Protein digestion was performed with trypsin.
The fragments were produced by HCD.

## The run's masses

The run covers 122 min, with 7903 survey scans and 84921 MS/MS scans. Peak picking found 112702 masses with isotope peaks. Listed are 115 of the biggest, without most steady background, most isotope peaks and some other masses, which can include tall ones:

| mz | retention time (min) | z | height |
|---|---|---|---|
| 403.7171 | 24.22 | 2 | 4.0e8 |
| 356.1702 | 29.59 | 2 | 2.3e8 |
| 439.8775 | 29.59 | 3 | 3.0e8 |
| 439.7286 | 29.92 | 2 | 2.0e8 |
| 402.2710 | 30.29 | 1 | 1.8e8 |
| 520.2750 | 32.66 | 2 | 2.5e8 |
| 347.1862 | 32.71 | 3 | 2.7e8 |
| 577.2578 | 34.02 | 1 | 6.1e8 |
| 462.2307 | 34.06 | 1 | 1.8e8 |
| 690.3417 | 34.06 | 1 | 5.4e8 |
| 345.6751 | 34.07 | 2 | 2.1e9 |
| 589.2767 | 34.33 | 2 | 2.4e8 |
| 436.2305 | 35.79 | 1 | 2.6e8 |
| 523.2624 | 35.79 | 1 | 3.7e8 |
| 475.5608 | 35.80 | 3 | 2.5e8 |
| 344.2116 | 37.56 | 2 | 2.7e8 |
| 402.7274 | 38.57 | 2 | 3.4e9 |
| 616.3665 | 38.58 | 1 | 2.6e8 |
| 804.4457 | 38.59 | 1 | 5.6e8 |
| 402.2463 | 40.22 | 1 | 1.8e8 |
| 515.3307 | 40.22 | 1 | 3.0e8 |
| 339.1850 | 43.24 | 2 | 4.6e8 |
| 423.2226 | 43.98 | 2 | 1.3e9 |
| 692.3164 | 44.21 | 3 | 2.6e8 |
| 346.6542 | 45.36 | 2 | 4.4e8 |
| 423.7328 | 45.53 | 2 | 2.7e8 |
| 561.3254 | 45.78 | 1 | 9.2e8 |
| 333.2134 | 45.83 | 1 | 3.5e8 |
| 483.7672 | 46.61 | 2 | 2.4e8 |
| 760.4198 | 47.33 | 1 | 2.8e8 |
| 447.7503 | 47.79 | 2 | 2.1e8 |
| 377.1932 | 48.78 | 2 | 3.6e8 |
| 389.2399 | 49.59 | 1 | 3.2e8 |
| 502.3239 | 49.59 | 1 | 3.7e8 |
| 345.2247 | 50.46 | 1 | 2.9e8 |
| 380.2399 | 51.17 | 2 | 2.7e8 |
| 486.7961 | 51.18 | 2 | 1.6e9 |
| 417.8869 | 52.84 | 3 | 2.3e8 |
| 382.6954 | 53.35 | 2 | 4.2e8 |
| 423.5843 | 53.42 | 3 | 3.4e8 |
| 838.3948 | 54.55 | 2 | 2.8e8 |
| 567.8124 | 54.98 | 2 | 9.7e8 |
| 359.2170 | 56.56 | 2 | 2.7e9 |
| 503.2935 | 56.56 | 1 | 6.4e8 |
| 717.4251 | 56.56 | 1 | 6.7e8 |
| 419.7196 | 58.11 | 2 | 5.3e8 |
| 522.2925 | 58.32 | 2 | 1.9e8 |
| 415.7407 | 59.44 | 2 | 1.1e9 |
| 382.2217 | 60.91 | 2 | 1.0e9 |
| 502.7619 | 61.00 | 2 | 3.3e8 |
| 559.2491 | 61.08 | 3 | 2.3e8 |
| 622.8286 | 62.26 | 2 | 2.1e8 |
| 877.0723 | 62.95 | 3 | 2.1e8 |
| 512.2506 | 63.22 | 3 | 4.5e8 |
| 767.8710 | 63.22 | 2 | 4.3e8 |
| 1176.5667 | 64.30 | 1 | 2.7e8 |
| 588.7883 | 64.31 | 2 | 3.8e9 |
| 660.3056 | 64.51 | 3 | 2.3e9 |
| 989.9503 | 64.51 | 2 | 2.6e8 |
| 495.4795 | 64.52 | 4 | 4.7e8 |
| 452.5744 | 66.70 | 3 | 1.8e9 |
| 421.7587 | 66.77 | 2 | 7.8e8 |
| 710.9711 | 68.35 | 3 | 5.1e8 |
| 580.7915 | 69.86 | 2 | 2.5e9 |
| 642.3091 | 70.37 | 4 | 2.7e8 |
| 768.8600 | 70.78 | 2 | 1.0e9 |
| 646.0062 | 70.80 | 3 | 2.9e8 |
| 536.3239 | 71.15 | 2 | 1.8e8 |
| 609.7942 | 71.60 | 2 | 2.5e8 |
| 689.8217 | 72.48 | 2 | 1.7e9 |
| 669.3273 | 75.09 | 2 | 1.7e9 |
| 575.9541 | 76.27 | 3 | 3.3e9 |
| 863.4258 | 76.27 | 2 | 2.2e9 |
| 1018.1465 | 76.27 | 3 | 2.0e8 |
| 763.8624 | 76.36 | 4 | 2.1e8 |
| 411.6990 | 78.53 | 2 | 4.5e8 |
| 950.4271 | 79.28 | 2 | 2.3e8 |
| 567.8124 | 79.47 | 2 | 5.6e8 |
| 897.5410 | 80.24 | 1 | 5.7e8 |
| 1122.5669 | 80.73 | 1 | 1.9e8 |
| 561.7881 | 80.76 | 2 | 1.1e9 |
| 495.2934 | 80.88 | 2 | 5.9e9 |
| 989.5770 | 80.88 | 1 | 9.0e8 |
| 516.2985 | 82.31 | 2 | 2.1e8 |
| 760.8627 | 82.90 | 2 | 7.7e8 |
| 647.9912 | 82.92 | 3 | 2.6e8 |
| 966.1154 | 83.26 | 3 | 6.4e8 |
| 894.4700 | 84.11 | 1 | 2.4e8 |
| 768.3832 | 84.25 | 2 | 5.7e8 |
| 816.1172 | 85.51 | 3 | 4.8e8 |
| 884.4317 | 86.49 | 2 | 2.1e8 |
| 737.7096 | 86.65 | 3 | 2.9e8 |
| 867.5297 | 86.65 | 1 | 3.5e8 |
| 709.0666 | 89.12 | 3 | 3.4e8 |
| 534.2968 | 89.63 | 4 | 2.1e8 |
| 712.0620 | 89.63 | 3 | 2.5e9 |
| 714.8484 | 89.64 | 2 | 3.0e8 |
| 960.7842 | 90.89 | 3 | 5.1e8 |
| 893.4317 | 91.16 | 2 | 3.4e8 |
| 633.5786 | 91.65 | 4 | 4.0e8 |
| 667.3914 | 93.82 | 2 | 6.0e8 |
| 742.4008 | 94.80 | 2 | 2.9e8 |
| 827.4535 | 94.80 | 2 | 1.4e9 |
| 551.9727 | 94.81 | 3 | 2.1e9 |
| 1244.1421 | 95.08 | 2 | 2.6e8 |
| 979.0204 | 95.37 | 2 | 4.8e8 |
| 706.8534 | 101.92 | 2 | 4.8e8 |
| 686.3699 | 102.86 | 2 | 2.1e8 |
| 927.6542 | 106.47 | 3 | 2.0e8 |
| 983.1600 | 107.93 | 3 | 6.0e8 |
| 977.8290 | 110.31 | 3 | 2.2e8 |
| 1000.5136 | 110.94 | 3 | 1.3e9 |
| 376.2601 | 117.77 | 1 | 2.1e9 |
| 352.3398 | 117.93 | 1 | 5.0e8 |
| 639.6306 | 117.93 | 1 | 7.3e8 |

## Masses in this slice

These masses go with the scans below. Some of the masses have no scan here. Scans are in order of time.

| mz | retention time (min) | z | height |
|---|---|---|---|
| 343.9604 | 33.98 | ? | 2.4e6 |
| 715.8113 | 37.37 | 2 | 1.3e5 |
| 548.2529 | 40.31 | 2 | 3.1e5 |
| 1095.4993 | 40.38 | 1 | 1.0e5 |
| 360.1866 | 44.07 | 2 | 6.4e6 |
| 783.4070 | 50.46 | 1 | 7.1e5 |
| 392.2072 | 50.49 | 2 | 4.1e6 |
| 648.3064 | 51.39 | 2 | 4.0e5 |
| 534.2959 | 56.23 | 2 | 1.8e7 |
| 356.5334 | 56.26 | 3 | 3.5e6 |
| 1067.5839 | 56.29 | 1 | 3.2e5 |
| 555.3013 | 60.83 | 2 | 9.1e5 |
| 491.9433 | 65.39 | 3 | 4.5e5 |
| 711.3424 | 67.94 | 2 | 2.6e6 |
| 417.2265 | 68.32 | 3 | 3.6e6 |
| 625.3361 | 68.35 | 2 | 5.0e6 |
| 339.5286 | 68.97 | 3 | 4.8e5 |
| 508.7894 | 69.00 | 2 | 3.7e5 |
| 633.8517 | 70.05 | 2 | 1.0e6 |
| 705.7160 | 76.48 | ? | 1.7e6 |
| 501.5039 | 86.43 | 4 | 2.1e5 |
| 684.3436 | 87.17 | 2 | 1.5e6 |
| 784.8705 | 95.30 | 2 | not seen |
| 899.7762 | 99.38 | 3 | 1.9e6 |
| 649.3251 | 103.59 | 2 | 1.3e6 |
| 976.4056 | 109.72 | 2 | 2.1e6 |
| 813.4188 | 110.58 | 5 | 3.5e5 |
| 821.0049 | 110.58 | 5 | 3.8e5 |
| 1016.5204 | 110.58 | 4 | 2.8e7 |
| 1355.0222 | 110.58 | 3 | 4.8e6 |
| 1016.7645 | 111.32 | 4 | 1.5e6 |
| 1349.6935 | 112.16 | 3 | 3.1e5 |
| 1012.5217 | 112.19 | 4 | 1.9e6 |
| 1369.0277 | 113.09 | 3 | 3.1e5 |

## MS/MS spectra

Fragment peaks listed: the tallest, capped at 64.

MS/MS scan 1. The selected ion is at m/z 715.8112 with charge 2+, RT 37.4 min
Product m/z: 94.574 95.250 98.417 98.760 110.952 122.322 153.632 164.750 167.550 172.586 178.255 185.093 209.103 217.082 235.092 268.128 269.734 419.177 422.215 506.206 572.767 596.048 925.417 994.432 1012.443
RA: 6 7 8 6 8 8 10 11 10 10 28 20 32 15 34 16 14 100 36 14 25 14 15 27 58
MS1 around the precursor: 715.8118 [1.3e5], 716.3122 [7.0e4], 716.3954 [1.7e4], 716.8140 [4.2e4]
Plausible peptides:
#1 AHNVSTSNNSPSTD: fairly confident
Fragment ions:
m/z 185.09: internal SP
m/z 209.10: b2
m/z 217.08: y2-H2O
m/z 235.09: y2
m/z 419.18: y4
m/z 422.22: b4
m/z 506.21: y5
m/z 925.42: b9
m/z 994.43: b10-H2O
m/z 1012.44: b10

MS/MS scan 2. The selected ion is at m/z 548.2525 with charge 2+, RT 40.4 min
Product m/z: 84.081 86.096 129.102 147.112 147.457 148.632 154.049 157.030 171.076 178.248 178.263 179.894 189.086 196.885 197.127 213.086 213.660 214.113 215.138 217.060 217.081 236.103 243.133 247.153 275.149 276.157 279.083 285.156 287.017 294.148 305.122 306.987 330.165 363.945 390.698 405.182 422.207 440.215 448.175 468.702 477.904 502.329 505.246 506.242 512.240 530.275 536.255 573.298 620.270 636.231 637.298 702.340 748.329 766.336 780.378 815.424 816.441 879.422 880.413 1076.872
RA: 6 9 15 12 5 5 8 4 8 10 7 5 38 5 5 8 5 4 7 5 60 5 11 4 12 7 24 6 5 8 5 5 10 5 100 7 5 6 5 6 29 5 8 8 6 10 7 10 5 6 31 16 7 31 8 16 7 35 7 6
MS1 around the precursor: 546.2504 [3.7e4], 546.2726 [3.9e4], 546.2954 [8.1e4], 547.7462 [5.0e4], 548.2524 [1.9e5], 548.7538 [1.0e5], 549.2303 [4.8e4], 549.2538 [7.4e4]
Plausible peptides:
#1 SELETNQM[Oxidation]K: confident
Fragment ions:
m/z 84.08: K-NH3 immonium
m/z 86.10: L/I immonium
m/z 129.10: y1-H2O
m/z 147.11: y1
m/z 189.09: a2
m/z 217.08: b2
m/z 294.15: y2
m/z 330.17: b3
m/z 405.18: y3-NH3
m/z 422.21: y3
m/z 440.22: y7++
m/z 536.26: y4
m/z 573.30: y5-CH4SO
m/z 620.27: y5-NH3
m/z 637.30: y5
m/z 702.34: y6-CH4SO
m/z 748.33: y6-H2O
m/z 766.34: y6
m/z 815.42: y7-CH4SO
m/z 879.42: y7

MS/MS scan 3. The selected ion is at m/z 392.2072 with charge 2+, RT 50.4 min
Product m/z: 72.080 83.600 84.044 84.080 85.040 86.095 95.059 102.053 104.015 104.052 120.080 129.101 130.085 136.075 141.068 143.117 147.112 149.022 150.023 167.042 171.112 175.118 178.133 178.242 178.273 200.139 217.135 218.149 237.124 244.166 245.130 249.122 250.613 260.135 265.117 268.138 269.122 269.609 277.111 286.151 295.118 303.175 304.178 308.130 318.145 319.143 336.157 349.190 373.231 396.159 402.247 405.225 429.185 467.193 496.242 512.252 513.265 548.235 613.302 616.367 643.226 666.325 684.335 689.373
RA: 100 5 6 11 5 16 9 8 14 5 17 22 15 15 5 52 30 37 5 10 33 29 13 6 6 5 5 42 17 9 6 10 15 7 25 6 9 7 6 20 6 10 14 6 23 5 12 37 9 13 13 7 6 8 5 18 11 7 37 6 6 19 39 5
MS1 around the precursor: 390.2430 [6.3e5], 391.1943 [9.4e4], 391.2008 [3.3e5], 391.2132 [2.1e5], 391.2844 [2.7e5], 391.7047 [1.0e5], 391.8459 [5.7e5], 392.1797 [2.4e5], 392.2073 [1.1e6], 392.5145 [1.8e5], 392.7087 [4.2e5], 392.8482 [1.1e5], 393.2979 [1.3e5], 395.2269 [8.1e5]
Plausible peptides:
#1 VATYMAK: confident
Fragment ions:
m/z 72.08: V immonium
m/z 84.08: K-NH3 immonium
m/z 104.05: M immonium
m/z 129.10: y1-H2O
m/z 130.09: y1-NH3
m/z 136.08: Y immonium
m/z 143.12: a2
m/z 147.11: y1
m/z 171.11: b2
m/z 200.14: y2-H2O
m/z 218.15: y2
m/z 237.12: internal TY-CO
m/z 244.17: a3
m/z 265.12: internal TY
m/z 349.19: y3
m/z 396.16: internal TYM
m/z 467.19: internal ATYM
m/z 512.25: y4
m/z 613.30: y5
m/z 666.33: y6-H2O
m/z 684.34: y6

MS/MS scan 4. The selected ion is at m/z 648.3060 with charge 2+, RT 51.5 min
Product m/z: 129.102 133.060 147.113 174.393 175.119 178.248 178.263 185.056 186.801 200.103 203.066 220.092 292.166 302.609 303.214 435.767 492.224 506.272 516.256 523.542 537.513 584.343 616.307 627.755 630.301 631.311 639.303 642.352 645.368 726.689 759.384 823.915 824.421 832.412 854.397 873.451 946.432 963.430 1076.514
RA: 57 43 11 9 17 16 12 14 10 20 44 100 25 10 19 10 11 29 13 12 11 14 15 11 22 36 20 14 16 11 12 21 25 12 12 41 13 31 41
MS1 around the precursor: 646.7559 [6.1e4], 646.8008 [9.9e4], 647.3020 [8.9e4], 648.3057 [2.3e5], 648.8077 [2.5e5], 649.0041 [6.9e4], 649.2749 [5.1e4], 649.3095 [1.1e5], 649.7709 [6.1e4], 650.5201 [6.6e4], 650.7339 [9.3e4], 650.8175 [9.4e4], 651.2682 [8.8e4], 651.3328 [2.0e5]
Plausible peptides:
#1 KYPNQC[+71.0371]GTISN: fairly confident
Fragment ions:
m/z 133.06: y1
m/z 203.07: y2-NH3
m/z 220.09: y2
m/z 292.17: b2
m/z 631.31: b5
m/z 639.30: p-H2O++
m/z 963.43: b8
m/z 1076.51: b9

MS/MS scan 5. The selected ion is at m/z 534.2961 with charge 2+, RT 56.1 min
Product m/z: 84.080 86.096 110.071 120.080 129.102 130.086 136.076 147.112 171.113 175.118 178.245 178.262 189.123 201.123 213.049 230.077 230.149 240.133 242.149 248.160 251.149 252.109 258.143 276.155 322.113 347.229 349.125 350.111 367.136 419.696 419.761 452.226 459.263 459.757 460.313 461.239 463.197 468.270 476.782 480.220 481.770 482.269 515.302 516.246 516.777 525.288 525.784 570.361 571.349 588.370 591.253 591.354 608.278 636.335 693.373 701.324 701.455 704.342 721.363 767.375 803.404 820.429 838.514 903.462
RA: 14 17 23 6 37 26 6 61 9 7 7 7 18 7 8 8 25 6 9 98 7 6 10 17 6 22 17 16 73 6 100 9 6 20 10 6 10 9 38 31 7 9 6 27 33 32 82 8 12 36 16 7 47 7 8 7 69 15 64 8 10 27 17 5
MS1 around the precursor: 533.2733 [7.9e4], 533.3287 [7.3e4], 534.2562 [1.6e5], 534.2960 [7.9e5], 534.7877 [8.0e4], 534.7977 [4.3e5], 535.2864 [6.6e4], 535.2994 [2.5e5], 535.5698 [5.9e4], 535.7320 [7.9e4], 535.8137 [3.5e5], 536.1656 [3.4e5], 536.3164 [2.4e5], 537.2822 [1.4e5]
Plausible peptides:
#1 DNHIQIVTK: confident
Fragment ions:
m/z 84.08: K-NH3 immonium
m/z 86.10: L/I immonium
m/z 110.07: H immonium
m/z 129.10: y1-H2O
m/z 130.09: y1-NH3
m/z 147.11: y1
m/z 201.12: internal VT
m/z 213.05: b2-NH3
m/z 230.08: b2
m/z 230.15: y2-H2O
m/z 242.15: internal IQ
m/z 248.16: y2
m/z 251.15: internal HI
m/z 252.11: internal NH
m/z 347.23: y3
m/z 349.13: b3-H2O
m/z 350.11: b3-NH3
m/z 367.14: b3
m/z 419.76: y7++
m/z 452.23: a4
m/z 460.31: y4
m/z 461.24: b8++
m/z 463.20: b4-NH3
m/z 468.27: y8-NH3++
m/z 476.78: y8++
m/z 480.22: b4
m/z 525.29: p-H2O++
m/z 525.78: p-NH3++
m/z 570.36: y5-H2O
m/z 571.35: y5-NH3
m/z 588.37: y5
m/z 591.25: b5-NH3
m/z 608.28: b5
m/z 701.46: y6
m/z 704.34: b6-NH3
m/z 721.36: b6
m/z 803.40: b7-NH3
m/z 820.43: b7
m/z 838.51: y7
m/z 903.46: b8-H2O

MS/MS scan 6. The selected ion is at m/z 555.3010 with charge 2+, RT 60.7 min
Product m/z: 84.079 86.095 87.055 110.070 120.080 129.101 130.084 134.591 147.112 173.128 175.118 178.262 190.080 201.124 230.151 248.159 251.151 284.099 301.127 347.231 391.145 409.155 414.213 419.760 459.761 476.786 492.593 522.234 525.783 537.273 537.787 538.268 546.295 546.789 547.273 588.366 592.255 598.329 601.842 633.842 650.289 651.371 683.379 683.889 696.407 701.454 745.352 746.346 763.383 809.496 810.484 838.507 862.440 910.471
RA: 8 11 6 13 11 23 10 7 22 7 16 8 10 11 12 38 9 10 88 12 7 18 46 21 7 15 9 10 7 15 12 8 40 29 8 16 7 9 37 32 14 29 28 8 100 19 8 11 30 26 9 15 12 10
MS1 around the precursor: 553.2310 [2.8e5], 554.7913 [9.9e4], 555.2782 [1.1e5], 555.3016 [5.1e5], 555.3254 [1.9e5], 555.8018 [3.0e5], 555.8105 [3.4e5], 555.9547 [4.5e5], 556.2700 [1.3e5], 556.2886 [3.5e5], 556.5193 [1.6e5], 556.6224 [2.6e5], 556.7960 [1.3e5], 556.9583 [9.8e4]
Compared with scan 5, the neutral mass is about 42.01 Da heavier. The peaks in common include that scan's y1, y2, y3, y5, y6, y7, y7++ and y8++. Shifted by that mass: that scan's b4 to 522.23, b5 to 650.29, b6 to 763.38, b7 to 862.44.
Plausible peptides:
#1 [Acetyl]-DNHIQIVTK: leaning
Fragment ions:
m/z 84.08: K-NH3 immonium
m/z 86.10: L/I immonium
m/z 87.06: N immonium
m/z 110.07: H immonium
m/z 129.10: y1-H2O
m/z 130.08: y1-NH3
m/z 147.11: y1
m/z 230.15: y2-H2O
m/z 248.16: y2
m/z 347.23: y3
m/z 419.76: y7++
m/z 476.79: y8++
m/z 522.23: b4
m/z 546.30: p-H2O++
m/z 546.79: p-NH3++
m/z 588.37: y5
m/z 650.29: b5
m/z 701.45: y6
m/z 745.35: b6-H2O
m/z 746.35: b6-NH3
m/z 763.38: b6
m/z 838.51: y7
m/z 862.44: b7

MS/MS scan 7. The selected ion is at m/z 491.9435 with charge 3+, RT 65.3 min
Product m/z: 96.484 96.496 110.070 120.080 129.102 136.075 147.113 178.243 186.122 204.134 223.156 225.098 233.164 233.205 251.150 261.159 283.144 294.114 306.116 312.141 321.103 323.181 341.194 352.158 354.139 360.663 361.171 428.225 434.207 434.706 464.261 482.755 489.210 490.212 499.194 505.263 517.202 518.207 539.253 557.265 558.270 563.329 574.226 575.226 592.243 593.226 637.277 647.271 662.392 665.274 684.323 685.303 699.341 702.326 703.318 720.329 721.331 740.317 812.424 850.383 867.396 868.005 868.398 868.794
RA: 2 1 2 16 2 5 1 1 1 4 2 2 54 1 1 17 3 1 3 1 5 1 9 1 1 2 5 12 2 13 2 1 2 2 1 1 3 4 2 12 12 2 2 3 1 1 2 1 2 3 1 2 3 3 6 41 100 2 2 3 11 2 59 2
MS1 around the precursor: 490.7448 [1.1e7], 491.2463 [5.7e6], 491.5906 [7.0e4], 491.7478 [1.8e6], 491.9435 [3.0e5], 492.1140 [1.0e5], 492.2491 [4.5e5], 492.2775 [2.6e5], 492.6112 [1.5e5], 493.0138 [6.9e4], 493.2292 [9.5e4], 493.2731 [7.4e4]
Plausible peptides:
#1 HINVVVIGHVDSGK: leaning
Fragment ions:
m/z 110.07: H immonium
m/z 129.10: y1-H2O
m/z 147.11: y1
m/z 186.12: y2-H2O
m/z 204.13: y2
m/z 223.16: a2
m/z 251.15: b2
m/z 464.26: b4
m/z 505.26: y5
m/z 563.33: b5
m/z 662.39: b6
m/z 699.34: y7
m/z 812.42: y8

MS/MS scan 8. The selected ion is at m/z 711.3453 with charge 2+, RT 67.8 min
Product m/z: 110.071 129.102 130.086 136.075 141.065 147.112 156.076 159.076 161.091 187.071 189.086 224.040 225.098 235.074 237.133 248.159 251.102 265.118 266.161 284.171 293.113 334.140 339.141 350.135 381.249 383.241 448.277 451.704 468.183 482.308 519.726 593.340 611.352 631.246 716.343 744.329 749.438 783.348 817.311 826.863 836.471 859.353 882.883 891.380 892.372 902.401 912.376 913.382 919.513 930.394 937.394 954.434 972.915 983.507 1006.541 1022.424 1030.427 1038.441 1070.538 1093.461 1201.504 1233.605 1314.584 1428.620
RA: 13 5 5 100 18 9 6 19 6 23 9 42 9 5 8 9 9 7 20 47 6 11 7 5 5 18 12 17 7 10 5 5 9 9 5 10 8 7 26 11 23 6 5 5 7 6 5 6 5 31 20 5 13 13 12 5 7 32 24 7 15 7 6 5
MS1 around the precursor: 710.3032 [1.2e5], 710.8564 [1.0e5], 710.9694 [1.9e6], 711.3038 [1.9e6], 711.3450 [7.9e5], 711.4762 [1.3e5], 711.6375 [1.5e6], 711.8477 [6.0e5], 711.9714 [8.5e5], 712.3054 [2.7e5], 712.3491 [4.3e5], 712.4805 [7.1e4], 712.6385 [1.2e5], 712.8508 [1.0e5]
Plausible peptides:
#1 STYSM[Oxidation]SSTLSLTK: confident
Fragment ions:
m/z 129.10: y1-H2O
m/z 130.09: y1-NH3
m/z 136.08: Y immonium
m/z 147.11: y1
m/z 161.09: a2
m/z 189.09: b2
m/z 248.16: y2
m/z 334.14: b3-H2O
m/z 448.28: y4
m/z 749.44: y7
m/z 836.47: y8
m/z 919.51: y9-CH4SO
m/z 983.51: y9
m/z 1006.54: y10-CH4SO
m/z 1070.54: y10
m/z 1233.61: y11

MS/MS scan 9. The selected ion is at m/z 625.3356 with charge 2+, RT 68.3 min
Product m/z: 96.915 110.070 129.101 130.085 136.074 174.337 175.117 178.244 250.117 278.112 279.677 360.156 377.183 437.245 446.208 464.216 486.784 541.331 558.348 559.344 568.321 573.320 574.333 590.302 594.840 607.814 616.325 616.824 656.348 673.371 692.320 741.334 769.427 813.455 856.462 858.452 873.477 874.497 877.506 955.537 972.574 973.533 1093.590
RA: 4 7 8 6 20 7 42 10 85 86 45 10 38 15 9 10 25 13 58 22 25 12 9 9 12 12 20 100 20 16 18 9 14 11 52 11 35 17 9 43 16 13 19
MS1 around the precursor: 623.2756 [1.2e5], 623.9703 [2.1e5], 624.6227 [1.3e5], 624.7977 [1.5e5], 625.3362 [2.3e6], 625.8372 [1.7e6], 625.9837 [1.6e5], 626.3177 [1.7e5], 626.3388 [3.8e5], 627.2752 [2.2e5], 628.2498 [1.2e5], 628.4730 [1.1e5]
Plausible peptides:
#1 NYVSIDINRR: confident
Fragment ions:
m/z 136.07: Y immonium
m/z 175.12: y1
m/z 250.12: a2
m/z 278.11: b2
m/z 360.16: b3-NH3
m/z 377.18: b3
m/z 437.25: y7++
m/z 446.21: b4-H2O
m/z 464.22: b4
m/z 486.78: y8++
m/z 541.33: y4-NH3
m/z 558.35: y4
m/z 568.32: y9++
m/z 616.33: p-H2O++
m/z 616.82: p-NH3++
m/z 656.35: y5-NH3
m/z 673.37: y5
m/z 692.32: b6
m/z 769.43: y6-NH3
m/z 856.46: y7-NH3
m/z 873.48: y7
m/z 955.54: y8-NH3
m/z 972.57: y8

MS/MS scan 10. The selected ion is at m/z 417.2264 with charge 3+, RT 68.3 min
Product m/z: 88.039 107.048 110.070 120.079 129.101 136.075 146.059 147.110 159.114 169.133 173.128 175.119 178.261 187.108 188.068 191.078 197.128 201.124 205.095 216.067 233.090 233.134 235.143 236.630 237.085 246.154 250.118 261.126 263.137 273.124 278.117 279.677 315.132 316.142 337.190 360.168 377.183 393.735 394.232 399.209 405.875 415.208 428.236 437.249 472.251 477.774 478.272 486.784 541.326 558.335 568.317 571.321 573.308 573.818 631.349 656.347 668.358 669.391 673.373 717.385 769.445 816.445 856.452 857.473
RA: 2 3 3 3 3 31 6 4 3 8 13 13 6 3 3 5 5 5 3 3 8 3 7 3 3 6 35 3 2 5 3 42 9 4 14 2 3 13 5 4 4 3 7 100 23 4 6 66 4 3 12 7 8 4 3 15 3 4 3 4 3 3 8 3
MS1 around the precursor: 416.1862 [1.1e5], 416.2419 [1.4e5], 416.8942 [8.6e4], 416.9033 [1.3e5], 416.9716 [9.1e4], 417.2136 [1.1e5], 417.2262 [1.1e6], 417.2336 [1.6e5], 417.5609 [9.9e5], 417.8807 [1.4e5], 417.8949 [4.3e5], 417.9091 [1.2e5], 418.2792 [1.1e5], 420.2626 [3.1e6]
The same neutral mass as scan 9, in a different charge state and at about the same time. Recurring here: that scan's b2, b3, y1, y5, y7++, y8++ and y9++.
Plausible peptides:
#1 NYVSIDINRR: confident
Fragment ions:
m/z 88.04: D immonium
m/z 136.08: Y immonium
m/z 159.11: internal VS-CO
m/z 173.13: internal SI-CO
m/z 175.12: y1
m/z 187.11: internal VS
m/z 201.12: internal SI
m/z 235.14: internal YV-CO
m/z 250.12: a2
m/z 263.14: internal YV
m/z 278.12: b2
m/z 279.68: y4++
m/z 337.19: y5++
m/z 377.18: b3
m/z 393.74: y6++
m/z 428.24: y3-NH3
m/z 437.25: y7++
m/z 477.77: y8-H2O++
m/z 478.27: y8-NH3++
m/z 486.78: y8++
m/z 541.33: y4-NH3
m/z 568.32: y9++
m/z 656.35: y5-NH3
m/z 673.37: y5
m/z 856.45: y7-NH3

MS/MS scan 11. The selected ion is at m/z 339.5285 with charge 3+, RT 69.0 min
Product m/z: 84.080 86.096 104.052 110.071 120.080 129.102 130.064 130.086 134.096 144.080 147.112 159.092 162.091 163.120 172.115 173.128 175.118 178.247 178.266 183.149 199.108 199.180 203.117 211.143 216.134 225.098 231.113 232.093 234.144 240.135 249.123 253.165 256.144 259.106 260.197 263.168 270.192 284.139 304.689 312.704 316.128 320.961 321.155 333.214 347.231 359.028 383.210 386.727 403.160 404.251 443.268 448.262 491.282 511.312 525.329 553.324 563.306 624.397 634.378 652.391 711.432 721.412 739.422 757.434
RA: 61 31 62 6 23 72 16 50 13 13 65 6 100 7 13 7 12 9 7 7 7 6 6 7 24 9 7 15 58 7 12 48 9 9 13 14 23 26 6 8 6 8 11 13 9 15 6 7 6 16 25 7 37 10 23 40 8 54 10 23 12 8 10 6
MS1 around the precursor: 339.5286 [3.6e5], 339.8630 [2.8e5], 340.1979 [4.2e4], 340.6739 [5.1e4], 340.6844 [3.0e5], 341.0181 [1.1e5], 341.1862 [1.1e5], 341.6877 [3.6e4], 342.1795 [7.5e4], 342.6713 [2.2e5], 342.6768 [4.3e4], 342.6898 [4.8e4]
Plausible peptides:
#1 MLRPWVSK: confident
Fragment ions:
m/z 84.08: K-NH3 immonium
m/z 86.10: L/I immonium
m/z 104.05: M immonium
m/z 129.10: y1-H2O
m/z 130.09: y1-NH3
m/z 147.11: y1
m/z 159.09: W immonium
m/z 216.13: y2-H2O
m/z 234.14: y2
m/z 333.21: y3
m/z 383.21: b6-H2O++
m/z 386.73: y6++
m/z 443.27: y7++
m/z 553.32: internal LRPW

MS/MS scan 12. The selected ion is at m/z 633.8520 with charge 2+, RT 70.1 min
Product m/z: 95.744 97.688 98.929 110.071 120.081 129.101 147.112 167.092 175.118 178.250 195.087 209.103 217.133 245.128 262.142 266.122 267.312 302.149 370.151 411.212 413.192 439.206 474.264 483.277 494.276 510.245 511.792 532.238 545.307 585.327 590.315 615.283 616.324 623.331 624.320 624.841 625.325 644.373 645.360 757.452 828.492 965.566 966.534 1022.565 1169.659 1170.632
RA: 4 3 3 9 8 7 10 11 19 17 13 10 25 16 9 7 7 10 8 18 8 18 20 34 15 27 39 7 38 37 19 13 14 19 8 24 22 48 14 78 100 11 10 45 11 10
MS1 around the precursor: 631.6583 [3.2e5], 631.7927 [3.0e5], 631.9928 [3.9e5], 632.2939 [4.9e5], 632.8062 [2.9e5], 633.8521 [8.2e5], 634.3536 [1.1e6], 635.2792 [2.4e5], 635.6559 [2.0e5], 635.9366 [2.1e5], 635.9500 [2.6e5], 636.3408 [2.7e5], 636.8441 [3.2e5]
Plausible peptides:
#1 PFGHALVAGIER: confident
Fragment ions:
m/z 110.07: H immonium
m/z 120.08: F immonium
m/z 167.09: internal GH-CO
m/z 175.12: y1
m/z 195.09: internal GH
m/z 209.10: internal HA
m/z 217.13: a2
m/z 245.13: b2
m/z 266.12: internal GHA
m/z 302.15: b3
m/z 411.21: a4
m/z 413.19: internal FGHA
m/z 439.21: b4
m/z 474.26: y4
m/z 483.28: y9++
m/z 510.25: b5
m/z 511.79: y10++
m/z 545.31: y5
m/z 585.33: y11++
m/z 623.33: b6
m/z 624.84: p-H2O++
m/z 644.37: y6
m/z 757.45: y7
m/z 828.49: y8
m/z 965.57: y9
m/z 1022.57: y10
m/z 1169.66: y11

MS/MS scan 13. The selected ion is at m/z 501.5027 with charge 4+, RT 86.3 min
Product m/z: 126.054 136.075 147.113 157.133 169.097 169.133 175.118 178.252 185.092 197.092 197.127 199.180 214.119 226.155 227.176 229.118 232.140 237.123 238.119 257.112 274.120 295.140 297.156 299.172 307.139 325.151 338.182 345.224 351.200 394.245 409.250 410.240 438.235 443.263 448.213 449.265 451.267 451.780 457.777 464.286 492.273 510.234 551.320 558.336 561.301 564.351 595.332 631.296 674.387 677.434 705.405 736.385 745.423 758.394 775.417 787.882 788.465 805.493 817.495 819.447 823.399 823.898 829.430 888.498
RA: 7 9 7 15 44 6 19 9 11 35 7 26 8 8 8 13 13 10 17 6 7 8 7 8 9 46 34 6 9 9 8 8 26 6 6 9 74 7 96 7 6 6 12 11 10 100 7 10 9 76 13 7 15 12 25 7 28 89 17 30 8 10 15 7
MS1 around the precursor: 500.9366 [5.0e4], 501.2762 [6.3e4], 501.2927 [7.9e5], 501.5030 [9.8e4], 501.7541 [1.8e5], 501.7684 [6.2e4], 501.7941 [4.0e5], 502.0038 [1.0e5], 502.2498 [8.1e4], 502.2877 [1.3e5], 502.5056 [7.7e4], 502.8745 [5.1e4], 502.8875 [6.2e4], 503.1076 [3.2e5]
Plausible peptides:
#1 LLMADVVHDEELKYN[Deamidated]GR: leaning
Fragment ions:
m/z 136.08: Y immonium
m/z 175.12: y1
m/z 199.18: a2
m/z 227.18: b2
m/z 232.14: y2
m/z 510.23: y4
m/z 631.30: y10++
m/z 787.88: y13++
m/z 823.40: y14++
m/z 823.90: y14++ iso1

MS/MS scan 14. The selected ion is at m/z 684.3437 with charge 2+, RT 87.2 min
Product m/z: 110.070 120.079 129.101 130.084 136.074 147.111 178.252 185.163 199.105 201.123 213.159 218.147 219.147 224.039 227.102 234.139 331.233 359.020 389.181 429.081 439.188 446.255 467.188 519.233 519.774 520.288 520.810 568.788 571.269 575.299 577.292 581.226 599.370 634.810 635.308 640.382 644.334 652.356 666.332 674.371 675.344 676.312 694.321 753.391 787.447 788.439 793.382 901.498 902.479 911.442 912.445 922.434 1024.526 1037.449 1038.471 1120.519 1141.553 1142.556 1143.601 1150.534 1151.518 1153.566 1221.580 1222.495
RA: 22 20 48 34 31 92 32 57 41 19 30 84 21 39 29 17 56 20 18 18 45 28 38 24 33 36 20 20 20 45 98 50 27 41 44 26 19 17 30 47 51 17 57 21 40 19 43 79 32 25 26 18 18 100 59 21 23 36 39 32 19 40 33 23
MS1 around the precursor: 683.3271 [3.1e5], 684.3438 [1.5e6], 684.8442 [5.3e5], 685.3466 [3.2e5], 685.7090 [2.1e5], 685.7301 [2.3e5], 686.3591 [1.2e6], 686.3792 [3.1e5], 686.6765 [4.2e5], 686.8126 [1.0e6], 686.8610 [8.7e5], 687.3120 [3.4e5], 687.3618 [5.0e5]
Plausible peptides:
#1 VDDHNLVEDLAK: confident
Fragment ions:
m/z 110.07: H immonium
m/z 129.10: y1-H2O
m/z 130.08: y1-NH3
m/z 147.11: y1
m/z 185.16: internal LV-CO
m/z 201.12: y2-NH3
m/z 213.16: internal LV
m/z 218.15: y2
m/z 331.23: y3
m/z 446.26: y4
m/z 467.19: b4
m/z 519.23: b9++
m/z 519.77: y9++
m/z 568.79: y10-NH3++
m/z 575.30: y5
m/z 577.29: y10++
m/z 581.23: b5
m/z 634.81: y11++
m/z 635.31: y11++ iso1
m/z 674.37: y6
m/z 675.34: p-H2O++
m/z 676.31: b6-H2O
m/z 694.32: b6
m/z 787.45: y7
m/z 793.38: b7
m/z 901.50: y8
m/z 922.43: b8
m/z 1037.45: b9
m/z 1150.53: b10
m/z 1153.57: y10
m/z 1221.58: b11

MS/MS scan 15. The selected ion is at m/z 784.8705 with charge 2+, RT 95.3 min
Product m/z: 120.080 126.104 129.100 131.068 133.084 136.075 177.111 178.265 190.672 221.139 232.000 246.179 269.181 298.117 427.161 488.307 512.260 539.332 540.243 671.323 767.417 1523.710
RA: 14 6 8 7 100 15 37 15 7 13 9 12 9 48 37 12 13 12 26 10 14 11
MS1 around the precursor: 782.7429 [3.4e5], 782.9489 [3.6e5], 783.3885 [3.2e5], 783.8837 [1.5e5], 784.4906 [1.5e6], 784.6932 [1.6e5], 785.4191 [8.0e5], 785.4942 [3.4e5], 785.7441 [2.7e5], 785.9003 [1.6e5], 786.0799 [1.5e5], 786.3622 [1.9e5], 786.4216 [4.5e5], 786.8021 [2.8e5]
Plausible peptides:
#1 RDMHDFFVGLM[Oxidation]GK: tentative
Fragment ions:
m/z 120.08: F immonium
m/z 540.24: b4
m/z 767.42: y7

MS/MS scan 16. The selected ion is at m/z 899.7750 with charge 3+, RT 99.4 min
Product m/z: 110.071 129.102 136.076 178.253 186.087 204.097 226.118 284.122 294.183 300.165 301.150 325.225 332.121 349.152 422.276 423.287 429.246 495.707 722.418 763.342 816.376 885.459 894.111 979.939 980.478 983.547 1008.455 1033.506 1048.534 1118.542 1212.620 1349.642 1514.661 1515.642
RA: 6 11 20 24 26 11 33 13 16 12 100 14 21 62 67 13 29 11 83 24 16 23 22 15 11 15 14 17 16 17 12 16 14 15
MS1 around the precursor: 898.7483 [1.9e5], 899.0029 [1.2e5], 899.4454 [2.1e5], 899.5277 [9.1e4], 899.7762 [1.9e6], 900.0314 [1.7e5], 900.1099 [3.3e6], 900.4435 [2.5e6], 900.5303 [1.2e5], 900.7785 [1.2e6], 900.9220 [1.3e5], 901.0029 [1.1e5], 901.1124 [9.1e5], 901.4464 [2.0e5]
Plausible peptides:
#1 QGYLGNFVNNEIHYYYPPVKPQG: fairly confident
Fragment ions:
m/z 110.07: H immonium
m/z 136.08: Y immonium
m/z 186.09: b2
m/z 204.10: y2
m/z 226.12: internal PQ
m/z 284.12: y3-NH3
m/z 294.18: internal PPV
m/z 301.15: y3
m/z 325.23: internal PVK
m/z 332.12: b3-NH3
m/z 349.15: b3
m/z 422.28: internal PPVK
m/z 429.25: y4
m/z 722.42: y7
m/z 763.34: b7-NH3
m/z 816.38: b14-H2O++
m/z 979.94: b16-NH3++
m/z 1048.53: y9
m/z 1118.54: y19++
m/z 1349.64: b12

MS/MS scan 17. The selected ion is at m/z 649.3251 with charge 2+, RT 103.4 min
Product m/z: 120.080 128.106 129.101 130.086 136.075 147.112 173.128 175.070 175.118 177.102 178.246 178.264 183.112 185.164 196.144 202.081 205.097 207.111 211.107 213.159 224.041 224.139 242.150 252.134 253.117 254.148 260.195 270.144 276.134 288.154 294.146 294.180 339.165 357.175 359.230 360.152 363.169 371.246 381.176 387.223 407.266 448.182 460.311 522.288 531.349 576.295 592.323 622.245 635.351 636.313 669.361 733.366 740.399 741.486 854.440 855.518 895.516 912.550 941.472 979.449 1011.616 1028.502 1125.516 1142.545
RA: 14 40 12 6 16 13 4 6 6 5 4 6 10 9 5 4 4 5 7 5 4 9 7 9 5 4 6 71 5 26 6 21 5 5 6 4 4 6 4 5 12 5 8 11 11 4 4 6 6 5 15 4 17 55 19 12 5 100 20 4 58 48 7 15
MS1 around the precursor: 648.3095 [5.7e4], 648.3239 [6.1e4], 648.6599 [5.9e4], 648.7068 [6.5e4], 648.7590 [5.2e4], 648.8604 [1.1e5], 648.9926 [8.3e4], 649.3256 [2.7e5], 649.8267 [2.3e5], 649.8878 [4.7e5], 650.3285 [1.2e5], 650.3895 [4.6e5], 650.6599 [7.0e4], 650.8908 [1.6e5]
Plausible peptides:
#1 [Acetyl]-LNSSNAFDIFK: leaning
Fragment ions:
m/z 120.08: F immonium
m/z 128.11: a1
m/z 129.10: y1-H2O
m/z 130.09: y1-NH3
m/z 147.11: y1
m/z 175.07: internal SS
m/z 202.08: internal NS
m/z 242.15: a2
m/z 252.13: b2-H2O
m/z 253.12: b2-NH3
m/z 270.14: b2
m/z 294.18: y2
m/z 339.17: b3-H2O
m/z 357.18: b3
m/z 360.15: internal SSNA
m/z 407.27: y3
m/z 448.18: internal NAFD
m/z 522.29: y4
m/z 669.36: y5
m/z 740.40: y6
m/z 854.44: y7
m/z 941.47: y8
m/z 1028.50: y9
m/z 1125.52: y10-NH3
m/z 1142.55: y10

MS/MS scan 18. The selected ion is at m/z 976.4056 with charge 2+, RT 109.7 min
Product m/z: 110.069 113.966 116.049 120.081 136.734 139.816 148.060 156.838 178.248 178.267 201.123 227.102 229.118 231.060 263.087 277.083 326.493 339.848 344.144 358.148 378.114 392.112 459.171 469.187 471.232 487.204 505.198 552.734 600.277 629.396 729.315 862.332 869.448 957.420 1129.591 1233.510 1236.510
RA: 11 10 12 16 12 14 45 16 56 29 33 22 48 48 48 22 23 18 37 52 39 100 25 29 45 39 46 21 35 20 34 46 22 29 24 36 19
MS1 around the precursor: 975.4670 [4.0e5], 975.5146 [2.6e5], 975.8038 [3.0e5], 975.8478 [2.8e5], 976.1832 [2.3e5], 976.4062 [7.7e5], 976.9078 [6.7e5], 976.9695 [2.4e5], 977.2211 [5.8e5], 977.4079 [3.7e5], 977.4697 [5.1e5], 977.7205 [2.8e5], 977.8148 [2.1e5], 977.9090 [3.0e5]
Plausible peptides:
#1 M[Oxidation]EDLPEMIEELDIDDE: confident
Fragment ions:
m/z 148.06: y1
m/z 263.09: y2
m/z 277.08: b2
m/z 344.14: internal DID
m/z 378.11: y3
m/z 392.11: b3
m/z 459.17: internal DIDD
m/z 487.20: internal EELD
m/z 505.20: b4
m/z 729.32: internal PEMIEE
m/z 862.33: b7
m/z 957.42: b8-H2O
m/z 1233.51: b10

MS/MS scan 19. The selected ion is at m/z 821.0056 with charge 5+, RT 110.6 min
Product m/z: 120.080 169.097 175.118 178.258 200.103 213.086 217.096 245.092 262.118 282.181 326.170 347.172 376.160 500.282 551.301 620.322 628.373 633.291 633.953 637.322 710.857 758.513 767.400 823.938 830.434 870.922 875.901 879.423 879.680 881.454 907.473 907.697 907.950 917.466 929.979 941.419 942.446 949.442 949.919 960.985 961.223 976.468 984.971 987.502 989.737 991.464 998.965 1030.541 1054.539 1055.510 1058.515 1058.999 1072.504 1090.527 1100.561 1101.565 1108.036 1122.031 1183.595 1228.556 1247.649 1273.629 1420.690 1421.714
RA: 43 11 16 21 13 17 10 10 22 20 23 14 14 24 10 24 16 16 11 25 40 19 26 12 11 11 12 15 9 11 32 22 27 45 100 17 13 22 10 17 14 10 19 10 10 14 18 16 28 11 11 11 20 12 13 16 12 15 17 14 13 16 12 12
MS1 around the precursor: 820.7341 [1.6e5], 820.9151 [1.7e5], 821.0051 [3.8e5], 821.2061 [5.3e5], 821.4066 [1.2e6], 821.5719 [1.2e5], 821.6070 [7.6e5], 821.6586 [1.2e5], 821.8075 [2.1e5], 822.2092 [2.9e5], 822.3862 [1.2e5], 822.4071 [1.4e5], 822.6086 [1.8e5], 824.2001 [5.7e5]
Plausible peptides:
#1 FNNVLLTADKFASAGYM[Oxidation]VFVPDILFGDAISSDKPIDR, carrying a calcium ion in place of two protons (+37.947 Da) at an undetermined site: fairly confident
Fragment ions:
m/z 120.08: F immonium
m/z 175.12: y1
m/z 213.09: internal PD
m/z 245.09: b2-NH3
m/z 262.12: b2
m/z 326.17: internal PDI
m/z 376.16: b3
m/z 500.28: y4
m/z 551.30: y10++
m/z 620.32: y17+++
m/z 628.37: y5
m/z 637.32: y12++
m/z 710.86: y13++
m/z 767.40: y14++
m/z 823.94: y15++
m/z 830.43: y7
m/z 875.90: b16++
m/z 881.45: y16++
m/z 917.47: y8
m/z 929.98: y17++
m/z 998.97: b18++
m/z 1030.54: y9
m/z 1072.50: b19++
m/z 1122.03: b20++
m/z 1273.63: y12
m/z 1420.69: y13

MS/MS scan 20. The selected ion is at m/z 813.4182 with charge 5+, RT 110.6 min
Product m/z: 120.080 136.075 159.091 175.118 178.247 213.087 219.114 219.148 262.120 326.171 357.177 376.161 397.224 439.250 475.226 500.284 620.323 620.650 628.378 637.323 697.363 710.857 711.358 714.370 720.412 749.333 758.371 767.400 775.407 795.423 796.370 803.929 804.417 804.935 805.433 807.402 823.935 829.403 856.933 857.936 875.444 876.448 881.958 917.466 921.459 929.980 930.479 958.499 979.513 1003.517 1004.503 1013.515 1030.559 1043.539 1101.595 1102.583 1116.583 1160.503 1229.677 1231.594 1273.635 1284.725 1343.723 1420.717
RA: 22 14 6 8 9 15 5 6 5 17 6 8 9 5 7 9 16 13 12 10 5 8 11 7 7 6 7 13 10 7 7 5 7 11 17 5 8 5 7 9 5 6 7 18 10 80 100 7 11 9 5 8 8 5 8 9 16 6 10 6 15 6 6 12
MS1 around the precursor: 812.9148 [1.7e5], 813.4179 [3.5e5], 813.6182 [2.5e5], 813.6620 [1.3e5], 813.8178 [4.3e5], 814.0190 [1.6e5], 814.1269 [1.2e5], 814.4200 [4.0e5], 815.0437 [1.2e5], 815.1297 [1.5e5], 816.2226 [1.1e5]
Against scan 19, the neutral mass is about 37.94 Da lighter. Recurring here: scan 19's y12, y12++, y13, y13++, y14++, y15++, y17++ and y17+++. Shifted by that mass, divided by the ion's charge: scan 19's b16++ to 856.93.
Plausible peptides:
#1 FNNVLLTADKFASAGYM[Oxidation]VFVPDILFGDAISSDKPIDR: confident
Fragment ions:
m/z 120.08: F immonium
m/z 136.08: Y immonium
m/z 175.12: y1
m/z 213.09: internal PD
m/z 219.11: internal FA
m/z 262.12: b2
m/z 326.17: internal PDI
m/z 357.18: internal GDAI
m/z 376.16: b3
m/z 475.23: b4
m/z 500.28: y4
m/z 620.32: y17+++
m/z 628.38: y5
m/z 637.32: y12++
m/z 710.86: y13++
m/z 711.36: y13++ iso1
m/z 767.40: y14++
m/z 775.41: b15++
m/z 823.94: y15++
m/z 856.93: b16++
m/z 917.47: y8
m/z 921.46: b17-H2O++
m/z 929.98: y17++
m/z 930.48: y17++ iso1
m/z 979.51: y18++
m/z 1013.52: y9-NH3
m/z 1030.56: y9
m/z 1101.60: y10
m/z 1102.58: y20++
m/z 1273.64: y12
m/z 1420.72: y13

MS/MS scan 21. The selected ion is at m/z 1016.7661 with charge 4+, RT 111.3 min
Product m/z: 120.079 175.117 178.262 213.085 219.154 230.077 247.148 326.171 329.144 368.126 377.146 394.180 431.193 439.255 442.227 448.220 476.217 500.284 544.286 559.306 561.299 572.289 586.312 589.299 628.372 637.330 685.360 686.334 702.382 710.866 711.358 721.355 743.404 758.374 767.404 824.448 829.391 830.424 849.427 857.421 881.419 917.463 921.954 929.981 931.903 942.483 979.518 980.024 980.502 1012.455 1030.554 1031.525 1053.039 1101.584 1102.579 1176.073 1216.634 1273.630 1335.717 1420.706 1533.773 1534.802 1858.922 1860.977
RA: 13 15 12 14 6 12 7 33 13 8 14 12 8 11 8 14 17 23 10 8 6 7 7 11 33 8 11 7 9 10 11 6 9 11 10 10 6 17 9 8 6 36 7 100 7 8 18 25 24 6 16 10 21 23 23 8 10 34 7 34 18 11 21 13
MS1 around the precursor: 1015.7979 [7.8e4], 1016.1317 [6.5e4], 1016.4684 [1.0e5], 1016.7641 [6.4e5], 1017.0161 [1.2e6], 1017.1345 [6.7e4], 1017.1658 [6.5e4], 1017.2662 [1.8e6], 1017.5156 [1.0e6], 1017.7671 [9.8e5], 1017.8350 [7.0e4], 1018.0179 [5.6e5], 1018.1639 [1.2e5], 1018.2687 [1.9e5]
Compared with scan 20, this peptide measures about 0.98 Da heavier. The peaks in common include that scan's y12, y12++, y13, y13++, y14++, y17++, y18++ and y20++. Shifted by that mass, divided by the ion's charge: that scan's b3 to 377.15, b4 to 476.22, b16++ to 857.42.
Plausible peptides:
#1 FN[Deamidated]NVLLTADKFASAGYM[Oxidation]VFVPDILFGDAISSDKPIDR: tentative
#2 FNN[Deamidated]VLLTADKFASAGYM[Oxidation]VFVPDILFGDAISSDKPIDR: tentative
Too few site-determining ions to place the modification firmly.
Fragment ions (first sequence):
m/z 120.08: F immonium
m/z 175.12: y1
m/z 213.09: internal PD
m/z 230.08: internal N[Deamidated]N
m/z 326.17: internal PDI
m/z 329.14: internal N[Deamidated]NV
m/z 368.13: internal GYM[Oxidation]
m/z 377.15: b3
m/z 394.18: internal M[Oxidation]VF
m/z 439.26: internal PDIL
m/z 442.23: internal N[Deamidated]NVL
m/z 448.22: a4
m/z 476.22: b4
m/z 500.28: y4
m/z 559.31: b10++
m/z 561.30: a5
m/z 589.30: b5
m/z 628.37: y5
m/z 637.33: y12++
m/z 685.36: b6-NH3
m/z 702.38: b6
m/z 710.87: y13++
m/z 743.40: y6
m/z 767.40: y14++
m/z 830.42: y7
m/z 857.42: b16++
m/z 917.46: y8
m/z 921.95: b17-H2O++
m/z 929.98: y17++
m/z 979.52: y18++
m/z 980.02: y18++ iso1
m/z 1030.55: y9
m/z 1053.04: y19++
m/z 1101.58: y10
m/z 1102.58: y20++
m/z 1216.63: y11
m/z 1273.63: y12
m/z 1335.72: b12
m/z 1420.71: y13
m/z 1533.77: y14
m/z 1858.92: y17

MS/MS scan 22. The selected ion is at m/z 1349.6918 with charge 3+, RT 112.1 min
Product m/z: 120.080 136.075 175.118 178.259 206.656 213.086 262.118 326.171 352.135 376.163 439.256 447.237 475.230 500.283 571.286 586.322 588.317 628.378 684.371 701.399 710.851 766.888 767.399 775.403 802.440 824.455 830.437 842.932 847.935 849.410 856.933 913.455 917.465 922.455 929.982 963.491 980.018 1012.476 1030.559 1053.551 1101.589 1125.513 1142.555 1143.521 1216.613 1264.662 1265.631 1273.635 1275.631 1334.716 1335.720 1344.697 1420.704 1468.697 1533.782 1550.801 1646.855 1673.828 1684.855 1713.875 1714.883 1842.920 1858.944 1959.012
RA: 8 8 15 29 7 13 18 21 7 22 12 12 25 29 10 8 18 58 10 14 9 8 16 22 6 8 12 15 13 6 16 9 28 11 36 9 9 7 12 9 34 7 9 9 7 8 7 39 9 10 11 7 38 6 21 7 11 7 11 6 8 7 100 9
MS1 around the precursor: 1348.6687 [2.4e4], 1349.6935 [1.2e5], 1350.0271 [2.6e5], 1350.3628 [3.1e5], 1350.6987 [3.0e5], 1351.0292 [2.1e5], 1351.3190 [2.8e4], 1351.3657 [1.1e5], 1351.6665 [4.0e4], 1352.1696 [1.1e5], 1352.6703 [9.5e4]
Against scan 20, this peptide measures about 16.00 Da lighter. Recurring here: that scan's y8, y9, y10, y12, y13, y13++, y14++ and y17++.
Plausible peptides:
#1 FNNVLLTADKFASAGYMVFVPDILFGDAISSDKPIDR: confident
Fragment ions:
m/z 120.08: F immonium
m/z 136.08: Y immonium
m/z 175.12: y1
m/z 213.09: internal PD
m/z 262.12: b2
m/z 326.17: internal PDI
m/z 352.14: internal GYM
m/z 376.16: b3
m/z 439.26: internal PDIL
m/z 447.24: a4
m/z 475.23: b4
m/z 500.28: y4
m/z 571.29: b5-NH3
m/z 586.32: internal PDILF
m/z 588.32: b5
m/z 628.38: y5
m/z 684.37: b6-NH3
m/z 701.40: b6
m/z 710.85: y13++
m/z 766.89: b15-NH3++
m/z 767.40: y14++
m/z 775.40: b15++
m/z 802.44: b7
m/z 830.44: y7
m/z 847.94: b16-H2O++
m/z 856.93: b16++
m/z 913.46: b17-H2O++
m/z 917.47: y8
m/z 922.46: b17++
m/z 929.98: y17++
m/z 963.49: b18-NH3++
m/z 1030.56: y9
m/z 1101.59: y10
m/z 1216.61: y11
m/z 1273.64: y12
m/z 1334.72: b12
m/z 1335.72: b12 iso1
m/z 1420.70: y13
m/z 1533.78: y14
m/z 1646.86: y15
m/z 1673.83: y31++
m/z 1858.94: y17

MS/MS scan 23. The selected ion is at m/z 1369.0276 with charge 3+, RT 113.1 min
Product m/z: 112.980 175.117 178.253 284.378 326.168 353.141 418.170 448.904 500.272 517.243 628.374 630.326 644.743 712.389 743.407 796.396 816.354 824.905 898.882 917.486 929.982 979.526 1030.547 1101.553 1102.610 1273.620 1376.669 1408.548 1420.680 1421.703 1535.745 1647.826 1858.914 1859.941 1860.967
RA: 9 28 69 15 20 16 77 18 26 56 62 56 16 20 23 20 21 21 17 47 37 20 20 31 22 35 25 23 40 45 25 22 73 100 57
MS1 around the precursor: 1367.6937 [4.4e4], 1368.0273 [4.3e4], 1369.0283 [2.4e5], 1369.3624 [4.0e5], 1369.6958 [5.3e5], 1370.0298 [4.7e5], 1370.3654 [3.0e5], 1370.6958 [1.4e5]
Plausible peptides:
#1 [Acetyl]-FNNVLLTADKFASAGYM[Oxidation]VFVPDILFGDAISSDKPIDR: tentative
Fragment ions:
m/z 175.12: y1
m/z 326.17: internal PDI
m/z 418.17: b3
m/z 517.24: b4
m/z 628.37: y5
m/z 630.33: b5
m/z 743.41: b6
m/z 796.40: b15++
m/z 917.49: y8
m/z 929.98: y17++
m/z 979.53: y18++
m/z 1030.55: y9
m/z 1273.62: y12
m/z 1420.68: y13

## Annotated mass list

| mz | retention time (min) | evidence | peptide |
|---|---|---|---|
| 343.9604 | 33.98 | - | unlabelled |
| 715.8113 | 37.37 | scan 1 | AHNVSTSNNSPSTD |
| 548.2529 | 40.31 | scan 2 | SELETNQM[Oxidation]K |
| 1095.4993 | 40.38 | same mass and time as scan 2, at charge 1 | SELETNQM[Oxidation]K |
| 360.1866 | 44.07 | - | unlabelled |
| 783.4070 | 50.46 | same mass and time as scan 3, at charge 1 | VATYMAK |
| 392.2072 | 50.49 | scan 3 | VATYMAK |
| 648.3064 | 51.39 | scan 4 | KYPNQC[+71.0371]GTISN |
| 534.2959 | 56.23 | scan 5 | DNHIQIVTK |
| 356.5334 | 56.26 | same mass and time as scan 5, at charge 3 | DNHIQIVTK |
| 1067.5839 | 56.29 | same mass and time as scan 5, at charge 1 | DNHIQIVTK |
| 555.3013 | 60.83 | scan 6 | [Acetyl]-DNHIQIVTK (uncertain) |
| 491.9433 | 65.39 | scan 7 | HINVVVIGHVDSGK (uncertain) |
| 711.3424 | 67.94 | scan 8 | STYSM[Oxidation]SSTLSLTK |
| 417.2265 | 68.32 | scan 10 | NYVSIDINRR |
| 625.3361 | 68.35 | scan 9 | NYVSIDINRR |
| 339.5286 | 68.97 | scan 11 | MLRPWVSK |
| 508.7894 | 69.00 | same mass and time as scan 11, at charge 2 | MLRPWVSK |
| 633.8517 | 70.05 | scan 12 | PFGHALVAGIER |
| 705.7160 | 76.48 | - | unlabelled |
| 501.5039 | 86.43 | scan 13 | LLMADVVHDEELKYN[Deamidated]GR (uncertain) |
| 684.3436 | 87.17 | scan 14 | VDDHNLVEDLAK |
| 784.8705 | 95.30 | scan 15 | RDMHDFFVGLM[Oxidation]GK (uncertain) |
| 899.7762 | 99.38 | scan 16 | QGYLGNFVNNEIHYYYPPVKPQG |
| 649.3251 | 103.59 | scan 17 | [Acetyl]-LNSSNAFDIFK (uncertain) |
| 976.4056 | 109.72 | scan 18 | M[Oxidation]EDLPEMIEELDIDDE |
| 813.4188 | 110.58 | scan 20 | FNNVLLTADKFASAGYM[Oxidation]VFVPDILFGDAISSDKPIDR |
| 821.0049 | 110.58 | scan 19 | FNNVLLTADKFASAGYM[Oxidation]VFVPDILFGDAISSDKPIDR, carrying a calcium ion in place of two protons (+37.947 Da) at an undetermined site |
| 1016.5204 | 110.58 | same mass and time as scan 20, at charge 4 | FNNVLLTADKFASAGYM[Oxidation]VFVPDILFGDAISSDKPIDR |
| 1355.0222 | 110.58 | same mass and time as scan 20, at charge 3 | FNNVLLTADKFASAGYM[Oxidation]VFVPDILFGDAISSDKPIDR |
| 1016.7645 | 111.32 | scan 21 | FN[Deamidated]NVLLTADKFASAGYM[Oxidation]VFVPDILFGDAISSDKPIDR (site uncertain) |
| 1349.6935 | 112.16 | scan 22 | FNNVLLTADKFASAGYMVFVPDILFGDAISSDKPIDR |
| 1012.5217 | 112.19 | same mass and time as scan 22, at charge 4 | FNNVLLTADKFASAGYMVFVPDILFGDAISSDKPIDR |
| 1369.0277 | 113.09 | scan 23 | [Acetyl]-FNNVLLTADKFASAGYM[Oxidation]VFVPDILFGDAISSDKPIDR (only a guess) |